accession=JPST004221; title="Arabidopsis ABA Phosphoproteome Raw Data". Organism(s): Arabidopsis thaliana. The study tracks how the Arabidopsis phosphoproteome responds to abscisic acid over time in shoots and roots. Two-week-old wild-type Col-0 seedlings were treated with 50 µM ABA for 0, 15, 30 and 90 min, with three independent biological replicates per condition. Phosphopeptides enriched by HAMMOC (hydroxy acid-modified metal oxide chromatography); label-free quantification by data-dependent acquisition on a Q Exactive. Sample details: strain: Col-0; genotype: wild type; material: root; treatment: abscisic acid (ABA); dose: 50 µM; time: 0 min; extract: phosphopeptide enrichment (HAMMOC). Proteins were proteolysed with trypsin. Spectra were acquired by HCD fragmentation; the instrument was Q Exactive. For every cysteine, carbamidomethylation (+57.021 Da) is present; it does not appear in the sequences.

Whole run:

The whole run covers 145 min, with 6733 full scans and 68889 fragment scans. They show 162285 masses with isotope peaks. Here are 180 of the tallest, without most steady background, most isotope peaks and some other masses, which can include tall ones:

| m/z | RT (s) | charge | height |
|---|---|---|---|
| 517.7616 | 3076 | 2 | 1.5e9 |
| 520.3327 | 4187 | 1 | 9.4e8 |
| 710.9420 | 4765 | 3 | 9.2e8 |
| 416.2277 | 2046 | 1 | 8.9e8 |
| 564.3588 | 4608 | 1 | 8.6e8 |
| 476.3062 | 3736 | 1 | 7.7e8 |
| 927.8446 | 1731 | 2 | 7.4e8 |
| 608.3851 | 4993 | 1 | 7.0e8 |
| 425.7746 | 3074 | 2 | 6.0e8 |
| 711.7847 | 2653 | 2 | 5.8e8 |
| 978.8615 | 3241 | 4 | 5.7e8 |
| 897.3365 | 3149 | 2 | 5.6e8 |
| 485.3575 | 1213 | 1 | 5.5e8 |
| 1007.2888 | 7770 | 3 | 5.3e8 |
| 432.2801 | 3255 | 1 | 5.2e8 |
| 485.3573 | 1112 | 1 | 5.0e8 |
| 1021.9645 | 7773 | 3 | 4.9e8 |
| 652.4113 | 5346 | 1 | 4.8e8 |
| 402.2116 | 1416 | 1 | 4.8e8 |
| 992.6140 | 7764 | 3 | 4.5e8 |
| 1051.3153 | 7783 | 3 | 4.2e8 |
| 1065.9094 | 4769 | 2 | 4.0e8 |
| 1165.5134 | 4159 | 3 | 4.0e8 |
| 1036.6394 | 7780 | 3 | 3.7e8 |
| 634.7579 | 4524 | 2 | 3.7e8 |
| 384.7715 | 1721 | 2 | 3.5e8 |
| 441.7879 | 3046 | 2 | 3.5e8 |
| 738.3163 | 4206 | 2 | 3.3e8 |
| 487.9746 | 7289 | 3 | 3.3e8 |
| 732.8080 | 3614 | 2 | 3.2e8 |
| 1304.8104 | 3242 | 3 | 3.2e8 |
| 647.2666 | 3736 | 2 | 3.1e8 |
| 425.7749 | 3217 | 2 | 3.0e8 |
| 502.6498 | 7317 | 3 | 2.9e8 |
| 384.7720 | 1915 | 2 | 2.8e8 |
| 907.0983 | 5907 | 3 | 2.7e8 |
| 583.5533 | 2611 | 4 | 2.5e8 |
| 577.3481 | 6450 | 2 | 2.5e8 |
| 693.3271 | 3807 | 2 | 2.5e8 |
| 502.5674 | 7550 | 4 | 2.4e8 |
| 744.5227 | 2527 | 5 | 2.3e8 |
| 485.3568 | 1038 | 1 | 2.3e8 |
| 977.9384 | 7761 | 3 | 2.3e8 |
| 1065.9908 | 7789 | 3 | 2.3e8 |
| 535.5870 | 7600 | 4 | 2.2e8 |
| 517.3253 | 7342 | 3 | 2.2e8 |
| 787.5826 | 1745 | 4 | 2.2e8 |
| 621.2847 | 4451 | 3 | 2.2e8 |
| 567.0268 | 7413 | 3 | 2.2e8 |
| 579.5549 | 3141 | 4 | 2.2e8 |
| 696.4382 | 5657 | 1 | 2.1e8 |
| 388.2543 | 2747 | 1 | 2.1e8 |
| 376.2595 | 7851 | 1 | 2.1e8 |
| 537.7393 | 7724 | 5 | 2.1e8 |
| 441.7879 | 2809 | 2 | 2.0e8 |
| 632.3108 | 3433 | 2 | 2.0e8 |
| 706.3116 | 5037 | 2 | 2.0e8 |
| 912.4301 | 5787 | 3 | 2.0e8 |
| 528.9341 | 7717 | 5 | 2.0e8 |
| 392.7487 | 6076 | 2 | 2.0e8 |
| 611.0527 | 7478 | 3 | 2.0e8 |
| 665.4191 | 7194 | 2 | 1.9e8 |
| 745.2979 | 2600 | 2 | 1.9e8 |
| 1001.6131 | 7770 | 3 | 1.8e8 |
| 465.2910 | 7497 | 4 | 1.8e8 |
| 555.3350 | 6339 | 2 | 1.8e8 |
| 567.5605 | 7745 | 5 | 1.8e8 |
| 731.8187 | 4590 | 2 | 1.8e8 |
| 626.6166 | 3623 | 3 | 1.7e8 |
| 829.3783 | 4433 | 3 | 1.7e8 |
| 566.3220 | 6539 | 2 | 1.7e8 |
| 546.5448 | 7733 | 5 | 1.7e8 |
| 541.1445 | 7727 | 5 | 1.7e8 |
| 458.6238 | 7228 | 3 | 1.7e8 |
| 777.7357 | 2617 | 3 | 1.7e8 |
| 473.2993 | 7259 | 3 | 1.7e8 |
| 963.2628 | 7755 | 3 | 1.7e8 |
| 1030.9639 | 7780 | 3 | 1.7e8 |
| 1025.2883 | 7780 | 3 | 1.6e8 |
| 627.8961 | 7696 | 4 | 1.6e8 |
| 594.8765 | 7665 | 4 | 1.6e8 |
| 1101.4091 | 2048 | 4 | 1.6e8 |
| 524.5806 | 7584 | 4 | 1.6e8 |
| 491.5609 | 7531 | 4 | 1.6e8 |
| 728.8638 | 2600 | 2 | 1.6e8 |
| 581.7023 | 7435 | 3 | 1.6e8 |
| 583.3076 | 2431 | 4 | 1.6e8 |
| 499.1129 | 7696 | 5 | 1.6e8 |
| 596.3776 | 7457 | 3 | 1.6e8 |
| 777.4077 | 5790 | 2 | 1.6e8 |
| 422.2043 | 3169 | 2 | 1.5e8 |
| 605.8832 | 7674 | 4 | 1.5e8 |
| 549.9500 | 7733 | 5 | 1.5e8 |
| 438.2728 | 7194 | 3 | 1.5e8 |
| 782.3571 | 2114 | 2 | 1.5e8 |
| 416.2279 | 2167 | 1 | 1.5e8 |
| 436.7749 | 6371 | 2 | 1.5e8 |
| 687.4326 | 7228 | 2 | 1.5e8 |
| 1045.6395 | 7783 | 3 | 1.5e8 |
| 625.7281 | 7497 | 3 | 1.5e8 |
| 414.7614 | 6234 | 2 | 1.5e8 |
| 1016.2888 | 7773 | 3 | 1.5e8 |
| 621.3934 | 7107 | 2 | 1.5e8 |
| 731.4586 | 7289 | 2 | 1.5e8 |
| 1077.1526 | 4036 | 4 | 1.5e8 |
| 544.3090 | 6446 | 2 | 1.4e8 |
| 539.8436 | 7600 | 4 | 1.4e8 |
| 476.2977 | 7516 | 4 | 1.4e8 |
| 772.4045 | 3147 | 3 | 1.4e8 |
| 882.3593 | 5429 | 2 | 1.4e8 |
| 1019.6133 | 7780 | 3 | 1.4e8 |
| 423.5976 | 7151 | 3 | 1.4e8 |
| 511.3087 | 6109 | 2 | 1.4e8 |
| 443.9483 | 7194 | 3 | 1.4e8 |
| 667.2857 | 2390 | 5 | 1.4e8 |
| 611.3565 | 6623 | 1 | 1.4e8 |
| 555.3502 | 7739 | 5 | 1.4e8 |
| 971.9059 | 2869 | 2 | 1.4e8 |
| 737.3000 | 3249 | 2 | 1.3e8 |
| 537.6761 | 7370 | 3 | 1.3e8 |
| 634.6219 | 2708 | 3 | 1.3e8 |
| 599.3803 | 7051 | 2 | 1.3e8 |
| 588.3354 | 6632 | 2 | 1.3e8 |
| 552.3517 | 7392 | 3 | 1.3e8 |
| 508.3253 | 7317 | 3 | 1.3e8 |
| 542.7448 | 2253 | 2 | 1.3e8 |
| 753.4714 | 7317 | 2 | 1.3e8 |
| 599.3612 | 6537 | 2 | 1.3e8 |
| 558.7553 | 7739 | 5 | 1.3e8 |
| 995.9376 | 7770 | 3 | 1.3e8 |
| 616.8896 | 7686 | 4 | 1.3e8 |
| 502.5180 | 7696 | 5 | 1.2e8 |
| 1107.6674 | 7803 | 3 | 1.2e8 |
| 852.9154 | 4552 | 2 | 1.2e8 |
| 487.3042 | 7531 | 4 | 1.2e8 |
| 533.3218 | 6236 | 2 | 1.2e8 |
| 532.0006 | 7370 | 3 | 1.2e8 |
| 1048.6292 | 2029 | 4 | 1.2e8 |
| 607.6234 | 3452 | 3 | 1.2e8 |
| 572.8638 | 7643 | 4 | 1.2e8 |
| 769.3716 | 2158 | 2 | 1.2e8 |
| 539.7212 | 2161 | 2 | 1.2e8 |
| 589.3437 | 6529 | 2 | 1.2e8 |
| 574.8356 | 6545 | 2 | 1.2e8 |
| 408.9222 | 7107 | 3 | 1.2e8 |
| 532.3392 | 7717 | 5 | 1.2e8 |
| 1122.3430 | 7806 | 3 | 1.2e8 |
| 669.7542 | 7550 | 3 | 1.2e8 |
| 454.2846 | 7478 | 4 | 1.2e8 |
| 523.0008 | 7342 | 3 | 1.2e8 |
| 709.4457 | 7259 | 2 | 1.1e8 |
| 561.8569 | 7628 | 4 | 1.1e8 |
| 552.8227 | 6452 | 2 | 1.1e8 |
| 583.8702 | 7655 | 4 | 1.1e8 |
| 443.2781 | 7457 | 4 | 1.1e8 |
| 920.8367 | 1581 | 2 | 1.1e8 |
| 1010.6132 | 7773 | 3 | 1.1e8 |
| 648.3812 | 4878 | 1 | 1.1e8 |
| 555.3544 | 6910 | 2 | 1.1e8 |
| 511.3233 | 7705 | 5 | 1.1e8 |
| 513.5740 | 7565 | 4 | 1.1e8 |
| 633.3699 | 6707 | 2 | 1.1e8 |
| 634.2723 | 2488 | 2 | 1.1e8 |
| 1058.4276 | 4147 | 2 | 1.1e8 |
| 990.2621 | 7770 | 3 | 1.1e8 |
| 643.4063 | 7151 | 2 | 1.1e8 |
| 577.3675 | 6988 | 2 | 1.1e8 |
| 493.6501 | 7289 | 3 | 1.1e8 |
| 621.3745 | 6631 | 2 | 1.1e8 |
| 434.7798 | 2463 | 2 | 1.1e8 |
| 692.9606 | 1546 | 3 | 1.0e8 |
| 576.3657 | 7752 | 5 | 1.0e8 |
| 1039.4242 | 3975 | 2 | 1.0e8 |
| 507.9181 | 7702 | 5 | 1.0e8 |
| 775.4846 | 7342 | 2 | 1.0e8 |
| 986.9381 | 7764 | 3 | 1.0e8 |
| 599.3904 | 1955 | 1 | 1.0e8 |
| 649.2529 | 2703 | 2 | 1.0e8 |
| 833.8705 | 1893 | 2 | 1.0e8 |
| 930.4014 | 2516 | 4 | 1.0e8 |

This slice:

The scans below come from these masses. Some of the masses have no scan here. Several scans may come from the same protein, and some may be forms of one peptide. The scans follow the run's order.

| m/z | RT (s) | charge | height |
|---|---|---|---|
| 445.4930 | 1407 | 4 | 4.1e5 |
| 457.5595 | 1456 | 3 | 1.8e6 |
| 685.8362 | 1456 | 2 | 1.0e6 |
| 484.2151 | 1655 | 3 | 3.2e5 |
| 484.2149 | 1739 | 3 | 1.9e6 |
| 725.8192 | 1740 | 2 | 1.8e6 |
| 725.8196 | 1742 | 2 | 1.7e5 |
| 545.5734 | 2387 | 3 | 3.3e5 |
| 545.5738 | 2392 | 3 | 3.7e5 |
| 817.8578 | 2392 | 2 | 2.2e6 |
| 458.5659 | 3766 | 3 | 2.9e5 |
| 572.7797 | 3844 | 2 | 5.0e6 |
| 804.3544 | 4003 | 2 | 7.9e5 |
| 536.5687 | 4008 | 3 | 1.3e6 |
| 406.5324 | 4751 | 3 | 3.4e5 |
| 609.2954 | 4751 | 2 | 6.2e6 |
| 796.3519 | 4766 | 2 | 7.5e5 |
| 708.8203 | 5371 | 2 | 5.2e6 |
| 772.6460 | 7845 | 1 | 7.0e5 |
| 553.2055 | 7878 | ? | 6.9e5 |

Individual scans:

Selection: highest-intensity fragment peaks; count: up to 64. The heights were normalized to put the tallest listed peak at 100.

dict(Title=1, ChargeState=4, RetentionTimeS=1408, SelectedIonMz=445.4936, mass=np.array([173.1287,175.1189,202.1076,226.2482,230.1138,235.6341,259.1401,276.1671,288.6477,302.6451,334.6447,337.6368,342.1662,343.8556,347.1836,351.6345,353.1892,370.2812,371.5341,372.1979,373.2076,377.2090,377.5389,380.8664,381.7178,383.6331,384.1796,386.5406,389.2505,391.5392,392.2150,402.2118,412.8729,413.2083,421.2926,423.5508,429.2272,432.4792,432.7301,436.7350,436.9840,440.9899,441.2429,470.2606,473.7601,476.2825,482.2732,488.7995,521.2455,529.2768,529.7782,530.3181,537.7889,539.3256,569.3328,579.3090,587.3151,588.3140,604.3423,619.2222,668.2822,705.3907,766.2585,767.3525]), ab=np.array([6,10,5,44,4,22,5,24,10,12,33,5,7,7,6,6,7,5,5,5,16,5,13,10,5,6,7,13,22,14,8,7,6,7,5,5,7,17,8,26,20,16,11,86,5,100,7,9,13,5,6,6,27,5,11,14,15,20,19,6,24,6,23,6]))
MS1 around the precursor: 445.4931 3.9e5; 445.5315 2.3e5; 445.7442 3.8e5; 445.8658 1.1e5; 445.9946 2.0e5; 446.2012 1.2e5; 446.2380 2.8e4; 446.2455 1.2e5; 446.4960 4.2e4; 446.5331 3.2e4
Fragment matches: 175.1189 -> y1; 276.1671 -> y2; 389.2505 -> y3; 476.2825 -> y4; 604.3423 -> y5; 705.3907 -> y6; 370.2812 -> b3; 381.7178 -> b6++; 473.7601 -> b8++; 537.7889 -> b9++; 588.3140 -> b10++; 259.1401 -> y2-NH3; 587.3151 -> y5-NH3; 373.2076 -> b6-NH3++; 488.7995 -> b9-H3PO4++; 529.2768 -> b9-NH3++; 539.3256 -> b10-H3PO4++; 579.3090 -> b10-H2O++; 440.9899 -> p-H2O++++; 441.2429 -> int(KPSQ); 521.2455 -> int(KS(ph)PK); 529.7782 -> b9-NH3++ isotope
Peptide matches:
- KLKS(ph)PKPSQTQSLTR [very likely]
- KLKSPKPS(ph)QTQSLTR [long shot]
The peaks do not settle the modification site.

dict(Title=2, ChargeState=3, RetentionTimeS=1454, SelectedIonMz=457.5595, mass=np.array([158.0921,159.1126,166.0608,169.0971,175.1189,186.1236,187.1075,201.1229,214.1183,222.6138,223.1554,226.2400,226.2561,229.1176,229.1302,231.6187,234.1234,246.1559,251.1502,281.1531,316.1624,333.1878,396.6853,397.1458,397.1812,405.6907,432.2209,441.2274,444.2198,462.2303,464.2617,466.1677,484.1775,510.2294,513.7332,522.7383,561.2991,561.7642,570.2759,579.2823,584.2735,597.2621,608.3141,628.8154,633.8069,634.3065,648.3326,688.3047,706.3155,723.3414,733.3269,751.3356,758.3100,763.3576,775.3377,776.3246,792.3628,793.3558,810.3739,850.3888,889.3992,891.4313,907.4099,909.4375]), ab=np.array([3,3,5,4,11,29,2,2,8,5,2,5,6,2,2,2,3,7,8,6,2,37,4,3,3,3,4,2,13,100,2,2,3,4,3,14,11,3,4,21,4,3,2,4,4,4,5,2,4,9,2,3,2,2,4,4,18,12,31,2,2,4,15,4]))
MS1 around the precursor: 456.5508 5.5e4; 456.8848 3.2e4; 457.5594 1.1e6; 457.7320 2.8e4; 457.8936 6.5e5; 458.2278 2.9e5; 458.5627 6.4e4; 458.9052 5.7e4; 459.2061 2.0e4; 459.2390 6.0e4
Fragment matches: 175.1189 -> y1; 246.1559 -> y2; 333.1878 -> y3; 462.2303 -> y4; 231.6187 -> y4++; 561.2991 -> y5; 281.1531 -> y5++; 648.3326 -> y6; 763.3576 -> y7; 850.3888 -> y8; 907.4099 -> y9; 522.7383 -> y10++; 579.2823 -> y11++; 628.8154 -> y12++; 214.1183 -> b2; 464.2617 -> b4; 608.3141 -> b6; 723.3414 -> b7; 810.3739 -> b8; 405.6907 -> b8++; 909.4375 -> b9; 158.0921 -> y1-NH3; 229.1302 -> y2-NH3; 316.1624 -> y3-NH3; 444.2198 -> y4-H2O; 222.6138 -> y4-H2O++; 889.3992 -> y9-H2O; 513.7332 -> y10-H2O++; 570.2759 -> y11-H2O++; 706.3155 -> b7-NH3; 792.3628 -> b8-H2O; 396.6853 -> b8-H2O++; 397.1812 -> b8-NH3++; 891.4313 -> b9-H2O; 186.1236 -> a2; 159.1126 -> int(SV-CO); 169.0971 -> int(SV-H2O); 187.1075 -> int(SV); 201.1229 -> int(VE-CO); 223.1554 -> int(IH-CO); 229.1176 -> int(VE); 251.1502 -> int(IH); 397.1458 -> int(HGSD)
Peptide matches:
- NVIHGSDSVESAR [near certain]

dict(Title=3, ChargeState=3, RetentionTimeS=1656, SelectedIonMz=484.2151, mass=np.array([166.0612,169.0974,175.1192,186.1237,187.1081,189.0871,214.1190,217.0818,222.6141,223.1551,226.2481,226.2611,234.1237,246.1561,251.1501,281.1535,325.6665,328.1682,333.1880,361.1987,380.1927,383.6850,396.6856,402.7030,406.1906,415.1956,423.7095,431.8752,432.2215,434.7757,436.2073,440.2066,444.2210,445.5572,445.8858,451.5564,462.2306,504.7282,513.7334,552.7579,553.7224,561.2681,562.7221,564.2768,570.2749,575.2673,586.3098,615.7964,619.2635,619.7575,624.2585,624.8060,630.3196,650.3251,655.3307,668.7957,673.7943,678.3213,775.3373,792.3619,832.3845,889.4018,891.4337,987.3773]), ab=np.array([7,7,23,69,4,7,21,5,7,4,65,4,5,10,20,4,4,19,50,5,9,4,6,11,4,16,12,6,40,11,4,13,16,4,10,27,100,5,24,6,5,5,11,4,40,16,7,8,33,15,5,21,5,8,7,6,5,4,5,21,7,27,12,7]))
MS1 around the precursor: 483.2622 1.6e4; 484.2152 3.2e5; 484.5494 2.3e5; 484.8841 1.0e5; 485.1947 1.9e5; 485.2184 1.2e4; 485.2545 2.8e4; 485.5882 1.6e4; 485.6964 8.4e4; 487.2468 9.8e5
Compared with scan 2, the neutral mass is about 79.97 Da heavier. The peaks in common include scan 2's b2, y1, y2, y3, y4 and y5++. Moved by the same mass, divided by the ion's charge: that scan's y9 to 987.3773, y10++ to 562.7221, y11++ to 619.2635, y12++ to 668.7957.
Fragment matches: 175.1192 -> y1; 246.1561 -> y2; 333.1880 -> y3; 462.2306 -> y4; 281.1535 -> y5++; 987.3773 -> y9; 562.7221 -> y10++; 619.2635 -> y11++; 668.7957 -> y12++; 214.1190 -> b2; 444.2210 -> y4-H2O; 222.6141 -> y4-H2O++; 630.3196 -> y6-H3PO4; 832.3845 -> y8-H3PO4; 889.4018 -> y9-H3PO4; 513.7334 -> y10-H3PO4++; 553.7224 -> y10-H2O++; 570.2749 -> y11-H3PO4++; 792.3619 -> b8-H3PO4; 396.6856 -> b8-H3PO4++; 891.4337 -> b9-H3PO4; 186.1237 -> a2; 451.5564 -> p-H3PO4+++; 189.0871 -> int(ES-CO); 217.0818 -> int(ES); 223.1551 -> int(IH-CO); 251.1501 -> int(IH)
Peptide matches:
- NVIHGSDS(ph)VESAR [likely]
- NVIHGS(ph)DSVESAR [long shot]
The peaks do not settle the modification site.

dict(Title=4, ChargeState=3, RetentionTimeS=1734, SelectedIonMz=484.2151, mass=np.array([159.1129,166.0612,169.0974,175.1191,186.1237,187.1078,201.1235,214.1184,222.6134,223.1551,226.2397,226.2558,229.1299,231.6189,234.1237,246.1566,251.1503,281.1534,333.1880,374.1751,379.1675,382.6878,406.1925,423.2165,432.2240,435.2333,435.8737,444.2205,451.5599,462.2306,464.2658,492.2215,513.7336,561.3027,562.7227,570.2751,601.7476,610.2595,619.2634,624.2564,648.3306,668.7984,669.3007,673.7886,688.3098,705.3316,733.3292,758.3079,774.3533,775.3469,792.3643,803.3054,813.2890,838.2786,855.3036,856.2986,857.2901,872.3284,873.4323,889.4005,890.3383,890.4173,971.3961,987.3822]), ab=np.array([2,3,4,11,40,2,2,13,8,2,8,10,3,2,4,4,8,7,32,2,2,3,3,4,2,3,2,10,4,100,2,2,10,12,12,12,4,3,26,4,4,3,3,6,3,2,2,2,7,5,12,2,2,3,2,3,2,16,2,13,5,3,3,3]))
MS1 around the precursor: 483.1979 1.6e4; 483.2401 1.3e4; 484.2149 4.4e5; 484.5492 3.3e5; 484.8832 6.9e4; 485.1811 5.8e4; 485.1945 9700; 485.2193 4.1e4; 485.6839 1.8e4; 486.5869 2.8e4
Against scan 2, the neutral mass is about 79.97 Da heavier. Shared peaks include that scan's y1, y2, y3, y4, y4++, y5, y5++ and y6. Shifted by that mass, divided by the ion's charge: scan 2's b7 to 803.3054, b8 to 890.3383, y9 to 987.3822, y10++ to 562.7227, y11++ to 619.2634.
Fragment matches: 175.1191 -> y1; 246.1566 -> y2; 333.1880 -> y3; 462.2306 -> y4; 231.6189 -> y4++; 561.3027 -> y5; 281.1534 -> y5++; 648.3306 -> y6; 987.3822 -> y9; 562.7227 -> y10++; 619.2634 -> y11++; 668.7984 -> y12++; 214.1184 -> b2; 464.2658 -> b4; 803.3054 -> b7; 890.3383 -> b8; 229.1299 -> y2-NH3; 444.2205 -> y4-H2O; 222.6134 -> y4-H2O++; 889.4005 -> y9-H3PO4; 513.7336 -> y10-H3PO4++; 570.2751 -> y11-H3PO4++; 610.2595 -> y11-H2O++; 705.3316 -> b7-H3PO4; 792.3643 -> b8-H3PO4; 872.3284 -> b8-H2O; 971.3961 -> b9-H2O; 186.1237 -> a2; 451.5599 -> p-H3PO4+++; 159.1129 -> int(SV-CO); 169.0974 -> int(SV-H2O); 187.1078 -> int(SV); 223.1551 -> int(IH-CO); 251.1503 -> int(IH); 669.3007 -> y12++ isotope
Peptide matches:
- NVIHGS(ph)DSVESAR [near certain]

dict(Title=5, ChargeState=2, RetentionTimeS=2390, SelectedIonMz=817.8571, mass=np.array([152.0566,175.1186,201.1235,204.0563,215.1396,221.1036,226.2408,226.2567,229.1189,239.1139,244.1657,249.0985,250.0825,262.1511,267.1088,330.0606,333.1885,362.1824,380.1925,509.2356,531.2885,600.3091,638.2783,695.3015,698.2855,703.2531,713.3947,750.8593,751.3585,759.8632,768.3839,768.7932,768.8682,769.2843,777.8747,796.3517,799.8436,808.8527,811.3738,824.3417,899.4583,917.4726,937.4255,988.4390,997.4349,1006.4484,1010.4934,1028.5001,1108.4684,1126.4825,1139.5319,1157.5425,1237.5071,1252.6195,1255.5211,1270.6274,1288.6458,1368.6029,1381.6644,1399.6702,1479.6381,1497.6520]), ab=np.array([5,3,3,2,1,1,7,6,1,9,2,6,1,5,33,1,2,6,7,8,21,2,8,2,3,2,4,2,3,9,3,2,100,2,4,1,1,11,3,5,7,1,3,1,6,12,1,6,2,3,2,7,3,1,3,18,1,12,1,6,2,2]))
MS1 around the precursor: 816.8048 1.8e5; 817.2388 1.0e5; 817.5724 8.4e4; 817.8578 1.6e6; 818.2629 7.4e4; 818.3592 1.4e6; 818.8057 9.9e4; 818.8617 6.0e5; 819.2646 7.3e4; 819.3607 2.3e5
Fragment matches: 175.1186 -> y1; 262.1511 -> y2; 333.1885 -> y3; 531.2885 -> y5; 698.2855 -> y6; 811.3738 -> y7; 997.4349 -> y9; 1126.4825 -> y10; 1255.5211 -> y11; 1368.6029 -> y12; 1497.6520 -> y13; 267.1088 -> b2; 380.1925 -> b3; 509.2356 -> b4; 638.2783 -> b5; 695.3015 -> b6; 824.3417 -> b7; 937.4255 -> b8; 600.3091 -> y6-H3PO4; 713.3947 -> y7-H3PO4; 899.4583 -> y9-H3PO4; 1028.5001 -> y10-H3PO4; 1108.4684 -> y10-H2O; 1157.5425 -> y11-H3PO4; 1237.5071 -> y11-H2O; 1270.6274 -> y12-H3PO4; 1399.6702 -> y13-H3PO4; 1479.6381 -> y13-H2O; 249.0985 -> b2-H2O; 362.1824 -> b3-H2O; 1006.4484 -> b9-H3PO4; 239.1139 -> a2; 796.3517 -> a7; 768.8682 -> p-H3PO4++; 808.8527 -> p-H2O++
Peptide matches:
- HELEEGELS(ph)PTASR [near certain]

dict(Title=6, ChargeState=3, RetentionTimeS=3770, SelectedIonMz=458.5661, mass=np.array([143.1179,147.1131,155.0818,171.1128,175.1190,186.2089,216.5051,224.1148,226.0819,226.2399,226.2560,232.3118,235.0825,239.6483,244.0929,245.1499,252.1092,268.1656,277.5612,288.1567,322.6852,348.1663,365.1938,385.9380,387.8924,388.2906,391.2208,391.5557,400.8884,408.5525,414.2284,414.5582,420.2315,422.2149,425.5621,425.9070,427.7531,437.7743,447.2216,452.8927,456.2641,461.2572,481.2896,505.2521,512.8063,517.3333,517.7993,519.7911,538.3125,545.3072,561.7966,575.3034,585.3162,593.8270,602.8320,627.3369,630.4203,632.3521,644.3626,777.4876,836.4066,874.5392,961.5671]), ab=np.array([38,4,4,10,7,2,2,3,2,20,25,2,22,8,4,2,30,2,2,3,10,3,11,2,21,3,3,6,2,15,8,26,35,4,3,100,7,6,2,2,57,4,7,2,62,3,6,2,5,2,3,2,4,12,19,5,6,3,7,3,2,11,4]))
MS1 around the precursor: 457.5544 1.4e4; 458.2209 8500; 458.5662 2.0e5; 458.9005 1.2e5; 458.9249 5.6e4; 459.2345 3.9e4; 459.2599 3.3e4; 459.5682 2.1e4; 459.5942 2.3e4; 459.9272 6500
Fragment matches: 175.1190 -> y1; 239.6483 -> y3++; 505.2521 -> y8++; 561.7966 -> y9++; 252.1092 -> b2; 365.1938 -> b3; 422.2149 -> b4; 632.3521 -> b6; 461.2572 -> y3-NH3; 644.3626 -> y5-H3PO4; 322.6852 -> y5-H3PO4++; 427.7531 -> y7-H3PO4++; 456.2641 -> y8-H3PO4++; 512.8063 -> y9-H3PO4++; 235.0825 -> b2-NH3; 348.1663 -> b3-NH3; 224.1148 -> a2; 425.9070 -> p-H3PO4+++; 452.8927 -> p-NH3+++; 143.1179 -> int(LG-CO); 155.0818 -> int(GP); 171.1128 -> int(LG); 268.1656 -> int(LGP)
Peptide matches:
- NHLGPLPS(ph)FRR [near certain]

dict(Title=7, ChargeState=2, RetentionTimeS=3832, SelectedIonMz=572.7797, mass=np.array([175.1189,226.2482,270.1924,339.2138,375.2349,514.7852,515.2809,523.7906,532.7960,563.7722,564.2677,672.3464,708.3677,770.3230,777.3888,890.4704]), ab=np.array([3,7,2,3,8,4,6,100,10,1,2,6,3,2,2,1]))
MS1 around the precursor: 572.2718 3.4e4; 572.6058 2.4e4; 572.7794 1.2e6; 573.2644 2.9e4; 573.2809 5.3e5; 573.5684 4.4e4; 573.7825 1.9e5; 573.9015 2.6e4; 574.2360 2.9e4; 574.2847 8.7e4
Fragment matches: 175.1189 -> y1; 375.2349 -> y3; 708.3677 -> y6; 270.1924 -> b2; 770.3230 -> b6; 777.3888 -> y7-H3PO4; 890.4704 -> y8-H3PO4; 339.2138 -> b3-H3PO4; 672.3464 -> b6-H3PO4; 523.7906 -> p-H3PO4++; 563.7722 -> p-H2O++; 564.2677 -> p-NH3++
Peptide matches:
- RLS(ph)FADLSR [near certain]

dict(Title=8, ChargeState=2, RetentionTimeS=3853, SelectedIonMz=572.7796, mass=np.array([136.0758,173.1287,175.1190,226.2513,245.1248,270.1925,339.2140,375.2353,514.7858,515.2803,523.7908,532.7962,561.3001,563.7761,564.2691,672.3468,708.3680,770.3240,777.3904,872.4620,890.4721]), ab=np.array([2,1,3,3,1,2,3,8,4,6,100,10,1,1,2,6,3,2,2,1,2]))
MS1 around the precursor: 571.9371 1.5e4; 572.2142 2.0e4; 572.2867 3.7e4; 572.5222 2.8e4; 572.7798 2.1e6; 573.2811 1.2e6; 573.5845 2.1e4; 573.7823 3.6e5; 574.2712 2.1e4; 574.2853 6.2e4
Same precursor as scan 7 and at about the same time. Recurring here: that scan's b2, b6, y1, y3 and y6.
Fragment matches: 175.1190 -> y1; 375.2353 -> y3; 561.3001 -> y5; 708.3680 -> y6; 270.1925 -> b2; 770.3240 -> b6; 245.1248 -> y2-NH3; 777.3904 -> y7-H3PO4; 890.4721 -> y8-H3PO4; 339.2140 -> b3-H3PO4; 672.3468 -> b6-H3PO4; 872.4620 -> b8-H3PO4; 523.7908 -> p-H3PO4++; 563.7761 -> p-H2O++; 564.2691 -> p-NH3++
Peptide matches:
- RLS(ph)FADLSR [near certain]

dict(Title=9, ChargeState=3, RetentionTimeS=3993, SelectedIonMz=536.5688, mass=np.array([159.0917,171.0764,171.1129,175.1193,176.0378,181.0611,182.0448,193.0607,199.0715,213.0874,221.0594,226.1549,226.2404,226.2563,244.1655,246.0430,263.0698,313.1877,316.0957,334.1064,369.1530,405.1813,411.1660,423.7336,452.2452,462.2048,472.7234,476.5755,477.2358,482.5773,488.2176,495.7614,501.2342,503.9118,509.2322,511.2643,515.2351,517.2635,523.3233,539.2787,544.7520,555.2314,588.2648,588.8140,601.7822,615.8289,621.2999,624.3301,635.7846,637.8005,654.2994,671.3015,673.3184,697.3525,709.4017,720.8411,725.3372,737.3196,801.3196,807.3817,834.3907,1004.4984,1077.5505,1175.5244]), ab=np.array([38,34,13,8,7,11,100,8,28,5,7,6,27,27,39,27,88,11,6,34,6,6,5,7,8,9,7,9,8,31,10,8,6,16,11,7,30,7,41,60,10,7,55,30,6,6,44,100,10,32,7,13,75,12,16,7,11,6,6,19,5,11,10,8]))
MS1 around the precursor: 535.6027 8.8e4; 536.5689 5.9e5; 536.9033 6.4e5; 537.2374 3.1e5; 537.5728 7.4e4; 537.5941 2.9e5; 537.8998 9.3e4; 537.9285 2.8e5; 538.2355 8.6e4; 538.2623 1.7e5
Fragment matches: 244.1655 -> y2; 411.1660 -> y3; 621.2999 -> y5; 807.3817 -> y6; 472.7234 -> y7++; 501.2342 -> y8++; 544.7520 -> y9++; 1175.5244 -> y10; 588.2648 -> y10++; 637.8005 -> y11++; 673.3184 -> y12++; 263.0698 -> b2; 334.1064 -> b3; 801.3196 -> b8; 226.1549 -> y2-H2O; 313.1877 -> y3-H3PO4; 523.3233 -> y5-H3PO4; 709.4017 -> y6-H3PO4; 423.7336 -> y7-H3PO4++; 452.2452 -> y8-H3PO4++; 495.7614 -> y9-H3PO4++; 1077.5505 -> y10-H3PO4; 539.2787 -> y10-H3PO4++; 588.8140 -> y11-H3PO4++; 624.3301 -> y12-H3PO4++; 199.0715 -> b2-CH4SO; 316.0957 -> b3-H2O; 737.3196 -> b8-CH4SO; 503.9118 -> p-H3PO4+++; 515.2351 -> p-CH4SO+++; 171.1129 -> int(AV); 369.1530 -> int(SSGH); 405.1813 -> int(M(ox)AVS); 159.0917 -> Imm-W
Peptide matches:
- DM(ox)AVSSGHWPLS(ph)PK [near certain]

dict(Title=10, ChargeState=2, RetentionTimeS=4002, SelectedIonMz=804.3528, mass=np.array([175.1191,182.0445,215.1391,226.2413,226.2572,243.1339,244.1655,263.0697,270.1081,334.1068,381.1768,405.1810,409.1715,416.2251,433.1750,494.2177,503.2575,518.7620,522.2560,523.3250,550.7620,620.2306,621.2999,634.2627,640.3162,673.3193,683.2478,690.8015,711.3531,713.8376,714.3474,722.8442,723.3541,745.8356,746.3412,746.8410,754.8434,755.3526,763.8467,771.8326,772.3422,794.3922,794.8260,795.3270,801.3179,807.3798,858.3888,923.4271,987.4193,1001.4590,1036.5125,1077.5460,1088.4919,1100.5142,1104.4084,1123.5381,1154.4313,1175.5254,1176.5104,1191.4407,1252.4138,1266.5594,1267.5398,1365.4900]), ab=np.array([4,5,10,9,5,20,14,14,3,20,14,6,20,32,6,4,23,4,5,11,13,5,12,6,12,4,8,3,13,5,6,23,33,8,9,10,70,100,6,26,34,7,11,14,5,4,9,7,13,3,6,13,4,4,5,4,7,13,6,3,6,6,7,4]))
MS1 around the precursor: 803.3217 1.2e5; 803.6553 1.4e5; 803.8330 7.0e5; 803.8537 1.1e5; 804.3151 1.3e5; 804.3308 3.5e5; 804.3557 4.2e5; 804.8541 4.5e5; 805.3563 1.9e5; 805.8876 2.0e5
Same neutral mass as scan 9, in a different charge state and at about the same time. Recurring here: scan 9's b2, b3, b8, y2, y5, y6, y10 and y12++.
Fragment matches: 244.1655 -> y2; 621.2999 -> y5; 807.3798 -> y6; 1001.4590 -> y8; 1088.4919 -> y9; 1175.5254 -> y10; 673.3193 -> y12++; 746.8410 -> y13++; 263.0697 -> b2; 334.1068 -> b3; 433.1750 -> b4; 801.3179 -> b8; 523.3250 -> y5-H3PO4; 1077.5460 -> y10-H3PO4; 270.1081 -> b3-CH4SO; 1266.5594 -> b12-H3PO4; 405.1810 -> a4
Peptide matches:
- DM(ox)AVSSGHWPLS(ph)PK [near certain]

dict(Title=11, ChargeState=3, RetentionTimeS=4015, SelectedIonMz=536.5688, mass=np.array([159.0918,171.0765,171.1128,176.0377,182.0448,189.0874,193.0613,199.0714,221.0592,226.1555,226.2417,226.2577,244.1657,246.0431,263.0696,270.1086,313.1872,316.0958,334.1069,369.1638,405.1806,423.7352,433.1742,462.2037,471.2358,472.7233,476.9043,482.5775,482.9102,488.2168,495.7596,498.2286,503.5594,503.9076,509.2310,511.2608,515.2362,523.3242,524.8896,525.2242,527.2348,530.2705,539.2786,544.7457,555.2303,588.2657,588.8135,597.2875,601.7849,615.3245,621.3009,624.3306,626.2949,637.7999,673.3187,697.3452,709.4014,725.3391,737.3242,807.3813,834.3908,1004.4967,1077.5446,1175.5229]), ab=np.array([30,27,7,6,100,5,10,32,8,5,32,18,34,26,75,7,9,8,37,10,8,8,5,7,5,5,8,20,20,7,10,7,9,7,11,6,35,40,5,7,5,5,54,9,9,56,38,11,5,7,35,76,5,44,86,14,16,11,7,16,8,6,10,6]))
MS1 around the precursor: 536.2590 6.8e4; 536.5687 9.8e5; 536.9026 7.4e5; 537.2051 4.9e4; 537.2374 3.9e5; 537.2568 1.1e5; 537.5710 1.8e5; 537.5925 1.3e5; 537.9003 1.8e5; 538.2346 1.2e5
The same precursor as scan 9 and at about the same time. Recurring here: that scan's y5, y6, y7++, y9++, y10, y10++, y11++ and y12++.
Fragment matches: 244.1657 -> y2; 621.3009 -> y5; 807.3813 -> y6; 472.7233 -> y7++; 544.7457 -> y9++; 1175.5229 -> y10; 588.2657 -> y10++; 637.7999 -> y11++; 673.3187 -> y12++; 498.2286 -> y13+++; 263.0696 -> b2; 334.1069 -> b3; 433.1742 -> b4; 226.1555 -> y2-H2O; 313.1872 -> y3-H3PO4; 523.3242 -> y5-H3PO4; 709.4014 -> y6-H3PO4; 423.7352 -> y7-H3PO4++; 495.7596 -> y9-H3PO4++; 1077.5446 -> y10-H3PO4; 539.2786 -> y10-H3PO4++; 588.8135 -> y11-H3PO4++; 624.3306 -> y12-H3PO4++; 199.0714 -> b2-CH4SO; 270.1086 -> b3-CH4SO; 316.0958 -> b3-H2O; 737.3242 -> b8-CH4SO; 405.1806 -> a4; 503.9076 -> p-H3PO4+++; 515.2362 -> p-CH4SO+++; 171.1128 -> int(AV); 159.0918 -> Imm-W
Peptide matches:
- DM(ox)AVSSGHWPLS(ph)PK [near certain]

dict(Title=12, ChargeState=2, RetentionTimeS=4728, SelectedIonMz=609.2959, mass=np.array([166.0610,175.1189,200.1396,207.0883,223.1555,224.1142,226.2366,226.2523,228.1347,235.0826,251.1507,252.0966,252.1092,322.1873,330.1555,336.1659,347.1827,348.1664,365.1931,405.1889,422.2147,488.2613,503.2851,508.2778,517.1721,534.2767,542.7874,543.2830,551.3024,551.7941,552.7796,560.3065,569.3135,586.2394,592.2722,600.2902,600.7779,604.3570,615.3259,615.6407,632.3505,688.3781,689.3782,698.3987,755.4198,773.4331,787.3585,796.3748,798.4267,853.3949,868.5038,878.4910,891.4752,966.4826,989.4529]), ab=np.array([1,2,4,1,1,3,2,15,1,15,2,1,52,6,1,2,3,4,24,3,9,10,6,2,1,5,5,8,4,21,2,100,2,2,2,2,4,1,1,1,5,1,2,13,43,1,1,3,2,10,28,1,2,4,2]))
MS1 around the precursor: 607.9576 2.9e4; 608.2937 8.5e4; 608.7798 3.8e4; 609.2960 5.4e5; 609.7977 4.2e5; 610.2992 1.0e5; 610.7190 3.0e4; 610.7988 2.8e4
Against scan 6, this peptide measures about 156.10 Da lighter. Shared peaks include that scan's b2, b3, b4, b6 and y1.
Fragment matches: 175.1189 -> y1; 322.1873 -> y2; 586.2394 -> y4; 796.3748 -> y6; 853.3949 -> y7; 966.4826 -> y8; 252.1092 -> b2; 365.1931 -> b3; 422.2147 -> b4; 632.3505 -> b6; 488.2613 -> y4-H3PO4; 698.3987 -> y6-H3PO4; 755.4198 -> y7-H3PO4; 868.5038 -> y8-H3PO4; 503.2851 -> y9-H3PO4++; 235.0826 -> b2-NH3; 347.1827 -> b3-H2O; 348.1664 -> b3-NH3; 405.1889 -> b4-NH3; 615.3259 -> b6-NH3; 798.4267 -> b8-H3PO4; 224.1142 -> a2; 604.3570 -> a6; 560.3065 -> p-H3PO4++; 600.2902 -> p-H2O++; 600.7779 -> p-NH3++; 223.1555 -> int(HL-CO); 251.1507 -> int(HL)
Peptide matches:
- NHLGPLPS(ph)FR [near certain]

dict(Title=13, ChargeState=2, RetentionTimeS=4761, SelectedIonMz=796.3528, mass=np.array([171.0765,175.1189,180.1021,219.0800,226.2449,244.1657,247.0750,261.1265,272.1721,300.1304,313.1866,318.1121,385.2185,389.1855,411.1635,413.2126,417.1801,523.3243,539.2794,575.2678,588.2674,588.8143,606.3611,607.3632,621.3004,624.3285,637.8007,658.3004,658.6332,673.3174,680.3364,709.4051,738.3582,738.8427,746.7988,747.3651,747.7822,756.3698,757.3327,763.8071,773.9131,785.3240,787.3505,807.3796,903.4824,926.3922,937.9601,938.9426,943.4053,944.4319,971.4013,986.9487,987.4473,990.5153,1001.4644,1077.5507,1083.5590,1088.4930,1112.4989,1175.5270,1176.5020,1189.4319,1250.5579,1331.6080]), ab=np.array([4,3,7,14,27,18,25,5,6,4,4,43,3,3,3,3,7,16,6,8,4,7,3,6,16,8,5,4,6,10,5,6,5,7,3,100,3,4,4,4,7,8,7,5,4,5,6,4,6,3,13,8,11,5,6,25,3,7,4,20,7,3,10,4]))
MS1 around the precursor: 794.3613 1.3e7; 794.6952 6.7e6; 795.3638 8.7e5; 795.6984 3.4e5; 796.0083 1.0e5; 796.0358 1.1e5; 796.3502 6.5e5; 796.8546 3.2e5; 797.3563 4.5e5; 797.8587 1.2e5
Compared with scan 9, the neutral mass is about 15.99 Da lighter. Recurring here: that scan's y2, y3, y5, y6, y10, y10++, y11++ and y12++. Shifted by that mass: that scan's b2 to 247.0750, b3 to 318.1121, b8 to 785.3240.
Fragment matches: 244.1657 -> y2; 411.1635 -> y3; 621.3004 -> y5; 807.3796 -> y6; 944.4319 -> y7; 1001.4644 -> y8; 1088.4930 -> y9; 1175.5270 -> y10; 588.2674 -> y10++; 637.8007 -> y11++; 673.3174 -> y12++; 738.8427 -> y13++; 247.0750 -> b2; 318.1121 -> b3; 417.1801 -> b4; 785.3240 -> b8; 971.4013 -> b9; 313.1866 -> y3-H3PO4; 523.3243 -> y5-H3PO4; 709.4051 -> y6-H3PO4; 903.4824 -> y8-H3PO4; 990.5153 -> y9-H3PO4; 1077.5507 -> y10-H3PO4; 539.2794 -> y10-H3PO4++; 588.8143 -> y11-H3PO4++; 624.3285 -> y12-H3PO4++; 1250.5579 -> b12-H3PO4; 219.0800 -> a2; 389.1855 -> a4; 757.3327 -> a8; 943.4053 -> a9; 747.3651 -> p-H3PO4++; 787.3505 -> p-H2O++
Peptide matches:
- DMAVSSGHWPLS(ph)PK [near certain]

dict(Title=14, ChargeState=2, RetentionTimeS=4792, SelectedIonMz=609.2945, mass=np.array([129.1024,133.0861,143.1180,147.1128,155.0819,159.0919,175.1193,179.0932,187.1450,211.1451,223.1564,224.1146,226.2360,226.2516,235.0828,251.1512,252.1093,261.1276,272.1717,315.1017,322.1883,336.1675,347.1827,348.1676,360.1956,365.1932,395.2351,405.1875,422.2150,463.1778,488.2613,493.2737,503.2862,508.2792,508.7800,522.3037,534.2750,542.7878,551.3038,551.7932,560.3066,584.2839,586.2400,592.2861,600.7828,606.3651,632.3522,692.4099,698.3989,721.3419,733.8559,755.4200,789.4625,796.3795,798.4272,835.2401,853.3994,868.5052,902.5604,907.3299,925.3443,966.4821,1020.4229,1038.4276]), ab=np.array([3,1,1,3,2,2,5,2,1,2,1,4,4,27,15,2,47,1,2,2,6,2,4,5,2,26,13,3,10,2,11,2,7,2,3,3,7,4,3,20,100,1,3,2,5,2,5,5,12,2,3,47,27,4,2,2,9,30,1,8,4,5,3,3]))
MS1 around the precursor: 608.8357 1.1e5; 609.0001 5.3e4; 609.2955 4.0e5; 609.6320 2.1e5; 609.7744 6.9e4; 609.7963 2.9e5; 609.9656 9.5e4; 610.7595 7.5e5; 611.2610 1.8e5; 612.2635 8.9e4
Same precursor as scan 12. The peaks in common include that scan's b4, b6, y1, y2, y4, y6, y7 and y8.
Fragment matches: 175.1193 -> y1; 322.1883 -> y2; 586.2400 -> y4; 796.3795 -> y6; 853.3994 -> y7; 966.4821 -> y8; 252.1093 -> b2; 365.1932 -> b3; 422.2150 -> b4; 632.3522 -> b6; 488.2613 -> y4-H3PO4; 698.3989 -> y6-H3PO4; 755.4200 -> y7-H3PO4; 868.5052 -> y8-H3PO4; 503.2862 -> y9-H3PO4++; 235.0828 -> b2-NH3; 347.1827 -> b3-H2O; 348.1676 -> b3-NH3; 405.1875 -> b4-NH3; 798.4272 -> b8-H3PO4; 224.1146 -> a2; 560.3066 -> p-H3PO4++; 600.7828 -> p-NH3++; 155.0819 -> int(GP); 211.1451 -> int(PL); 223.1564 -> int(HL-CO); 251.1512 -> int(HL)
Peptide matches:
- NHLGPLPS(ph)FR [near certain]

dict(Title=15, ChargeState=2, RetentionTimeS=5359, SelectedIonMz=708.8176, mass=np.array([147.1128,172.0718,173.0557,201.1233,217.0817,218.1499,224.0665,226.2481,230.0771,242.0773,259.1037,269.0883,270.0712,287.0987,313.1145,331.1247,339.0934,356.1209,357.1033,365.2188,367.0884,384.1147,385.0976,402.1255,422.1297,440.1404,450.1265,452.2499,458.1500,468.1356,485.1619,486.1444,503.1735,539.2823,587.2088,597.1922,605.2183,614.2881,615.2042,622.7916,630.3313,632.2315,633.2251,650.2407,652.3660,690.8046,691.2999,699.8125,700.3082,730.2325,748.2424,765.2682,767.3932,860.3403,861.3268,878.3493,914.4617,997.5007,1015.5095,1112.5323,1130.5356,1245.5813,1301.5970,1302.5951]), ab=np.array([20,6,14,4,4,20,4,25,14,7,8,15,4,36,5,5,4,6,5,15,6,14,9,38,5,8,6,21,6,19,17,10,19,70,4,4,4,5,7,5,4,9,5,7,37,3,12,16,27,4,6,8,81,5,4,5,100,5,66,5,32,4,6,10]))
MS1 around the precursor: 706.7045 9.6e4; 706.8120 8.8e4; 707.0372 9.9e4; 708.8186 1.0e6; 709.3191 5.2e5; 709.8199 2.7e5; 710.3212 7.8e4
Fragment matches: 147.1128 -> y1; 218.1499 -> y2; 365.2188 -> y3; 452.2499 -> y4; 539.2823 -> y5; 652.3660 -> y6; 767.3932 -> y7; 914.4617 -> y8; 1015.5095 -> y9; 1130.5356 -> y10; 622.7916 -> y11++; 1301.5970 -> y12; 173.0557 -> b2; 287.0987 -> b3; 402.1255 -> b4; 503.1735 -> b5; 650.2407 -> b6; 765.2682 -> b7; 878.3493 -> b8; 201.1233 -> y2-NH3; 997.5007 -> y9-H2O; 1112.5323 -> y10-H2O; 269.0883 -> b3-H2O; 270.0712 -> b3-NH3; 384.1147 -> b4-H2O; 385.0976 -> b4-NH3; 485.1619 -> b5-H2O; 486.1444 -> b5-NH3; 632.2315 -> b6-H2O; 748.2424 -> b7-NH3; 860.3403 -> b8-H2O; 861.3268 -> b8-NH3; 259.1037 -> a3; 699.8125 -> p-H2O++; 700.3082 -> p-NH3++; 172.0718 -> int(GN); 217.0817 -> int(DT); 230.0771 -> int(ND); 313.1145 -> int(NDT-H2O); 331.1247 -> int(NDT)
Peptide matches:
- N(deam)GNDTFDISSFAK [near certain]

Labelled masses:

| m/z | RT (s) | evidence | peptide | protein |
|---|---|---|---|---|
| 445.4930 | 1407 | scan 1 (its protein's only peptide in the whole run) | KLKS(ph)PKPSQTQSLTR (site uncertain) | F5O11.10 (Q9LNA8) (rests on one peptide) |
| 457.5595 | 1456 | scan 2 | NVIHGSDSVESAR | NDK1 |
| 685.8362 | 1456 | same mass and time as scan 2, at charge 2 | NVIHGSDSVESAR | NDK1 |
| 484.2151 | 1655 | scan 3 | NVIHGSDS(ph)VESAR (site uncertain) | NDK1 |
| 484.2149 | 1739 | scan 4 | NVIHGS(ph)DSVESAR | NDK1 |
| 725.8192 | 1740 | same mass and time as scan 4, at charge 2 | NVIHGS(ph)DSVESAR | NDK1 |
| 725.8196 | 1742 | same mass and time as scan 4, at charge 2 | NVIHGS(ph)DSVESAR | NDK1 |
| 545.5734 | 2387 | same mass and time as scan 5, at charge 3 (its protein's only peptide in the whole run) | HELEEGELS(ph)PTASR | SNL6 (rests on one peptide) |
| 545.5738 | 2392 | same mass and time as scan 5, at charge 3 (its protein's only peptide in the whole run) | HELEEGELS(ph)PTASR | SNL6 (rests on one peptide) |
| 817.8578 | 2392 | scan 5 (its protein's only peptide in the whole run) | HELEEGELS(ph)PTASR | SNL6 (rests on one peptide) |
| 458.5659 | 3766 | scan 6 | NHLGPLPS(ph)FRR | PBL15 |
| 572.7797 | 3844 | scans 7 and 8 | RLS(ph)FADLSR | PBL15 |
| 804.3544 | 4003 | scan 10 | DM(ox)AVSSGHWPLS(ph)PK | PBL15 |
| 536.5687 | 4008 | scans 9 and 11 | DM(ox)AVSSGHWPLS(ph)PK | PBL15 |
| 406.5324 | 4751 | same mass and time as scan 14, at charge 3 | NHLGPLPS(ph)FR | PBL15 |
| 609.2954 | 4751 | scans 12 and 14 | NHLGPLPS(ph)FR | PBL15 |
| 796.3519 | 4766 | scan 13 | DMAVSSGHWPLS(ph)PK | PBL15 |
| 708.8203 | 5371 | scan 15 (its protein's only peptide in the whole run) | N(deam)GNDTFDISSFAK | At2g05830 (rests on one peptide) |
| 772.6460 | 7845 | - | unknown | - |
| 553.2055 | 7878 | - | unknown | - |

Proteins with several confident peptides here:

- Scans 6, 7, 8, 9, 10, 11, 12, 13 and 14: 4 peptides of Probable serine/threonine-protein kinase PBL15 (PBL15, Q9SY91). These scans cover residues 48-66 and 384-397 of its 424 residues.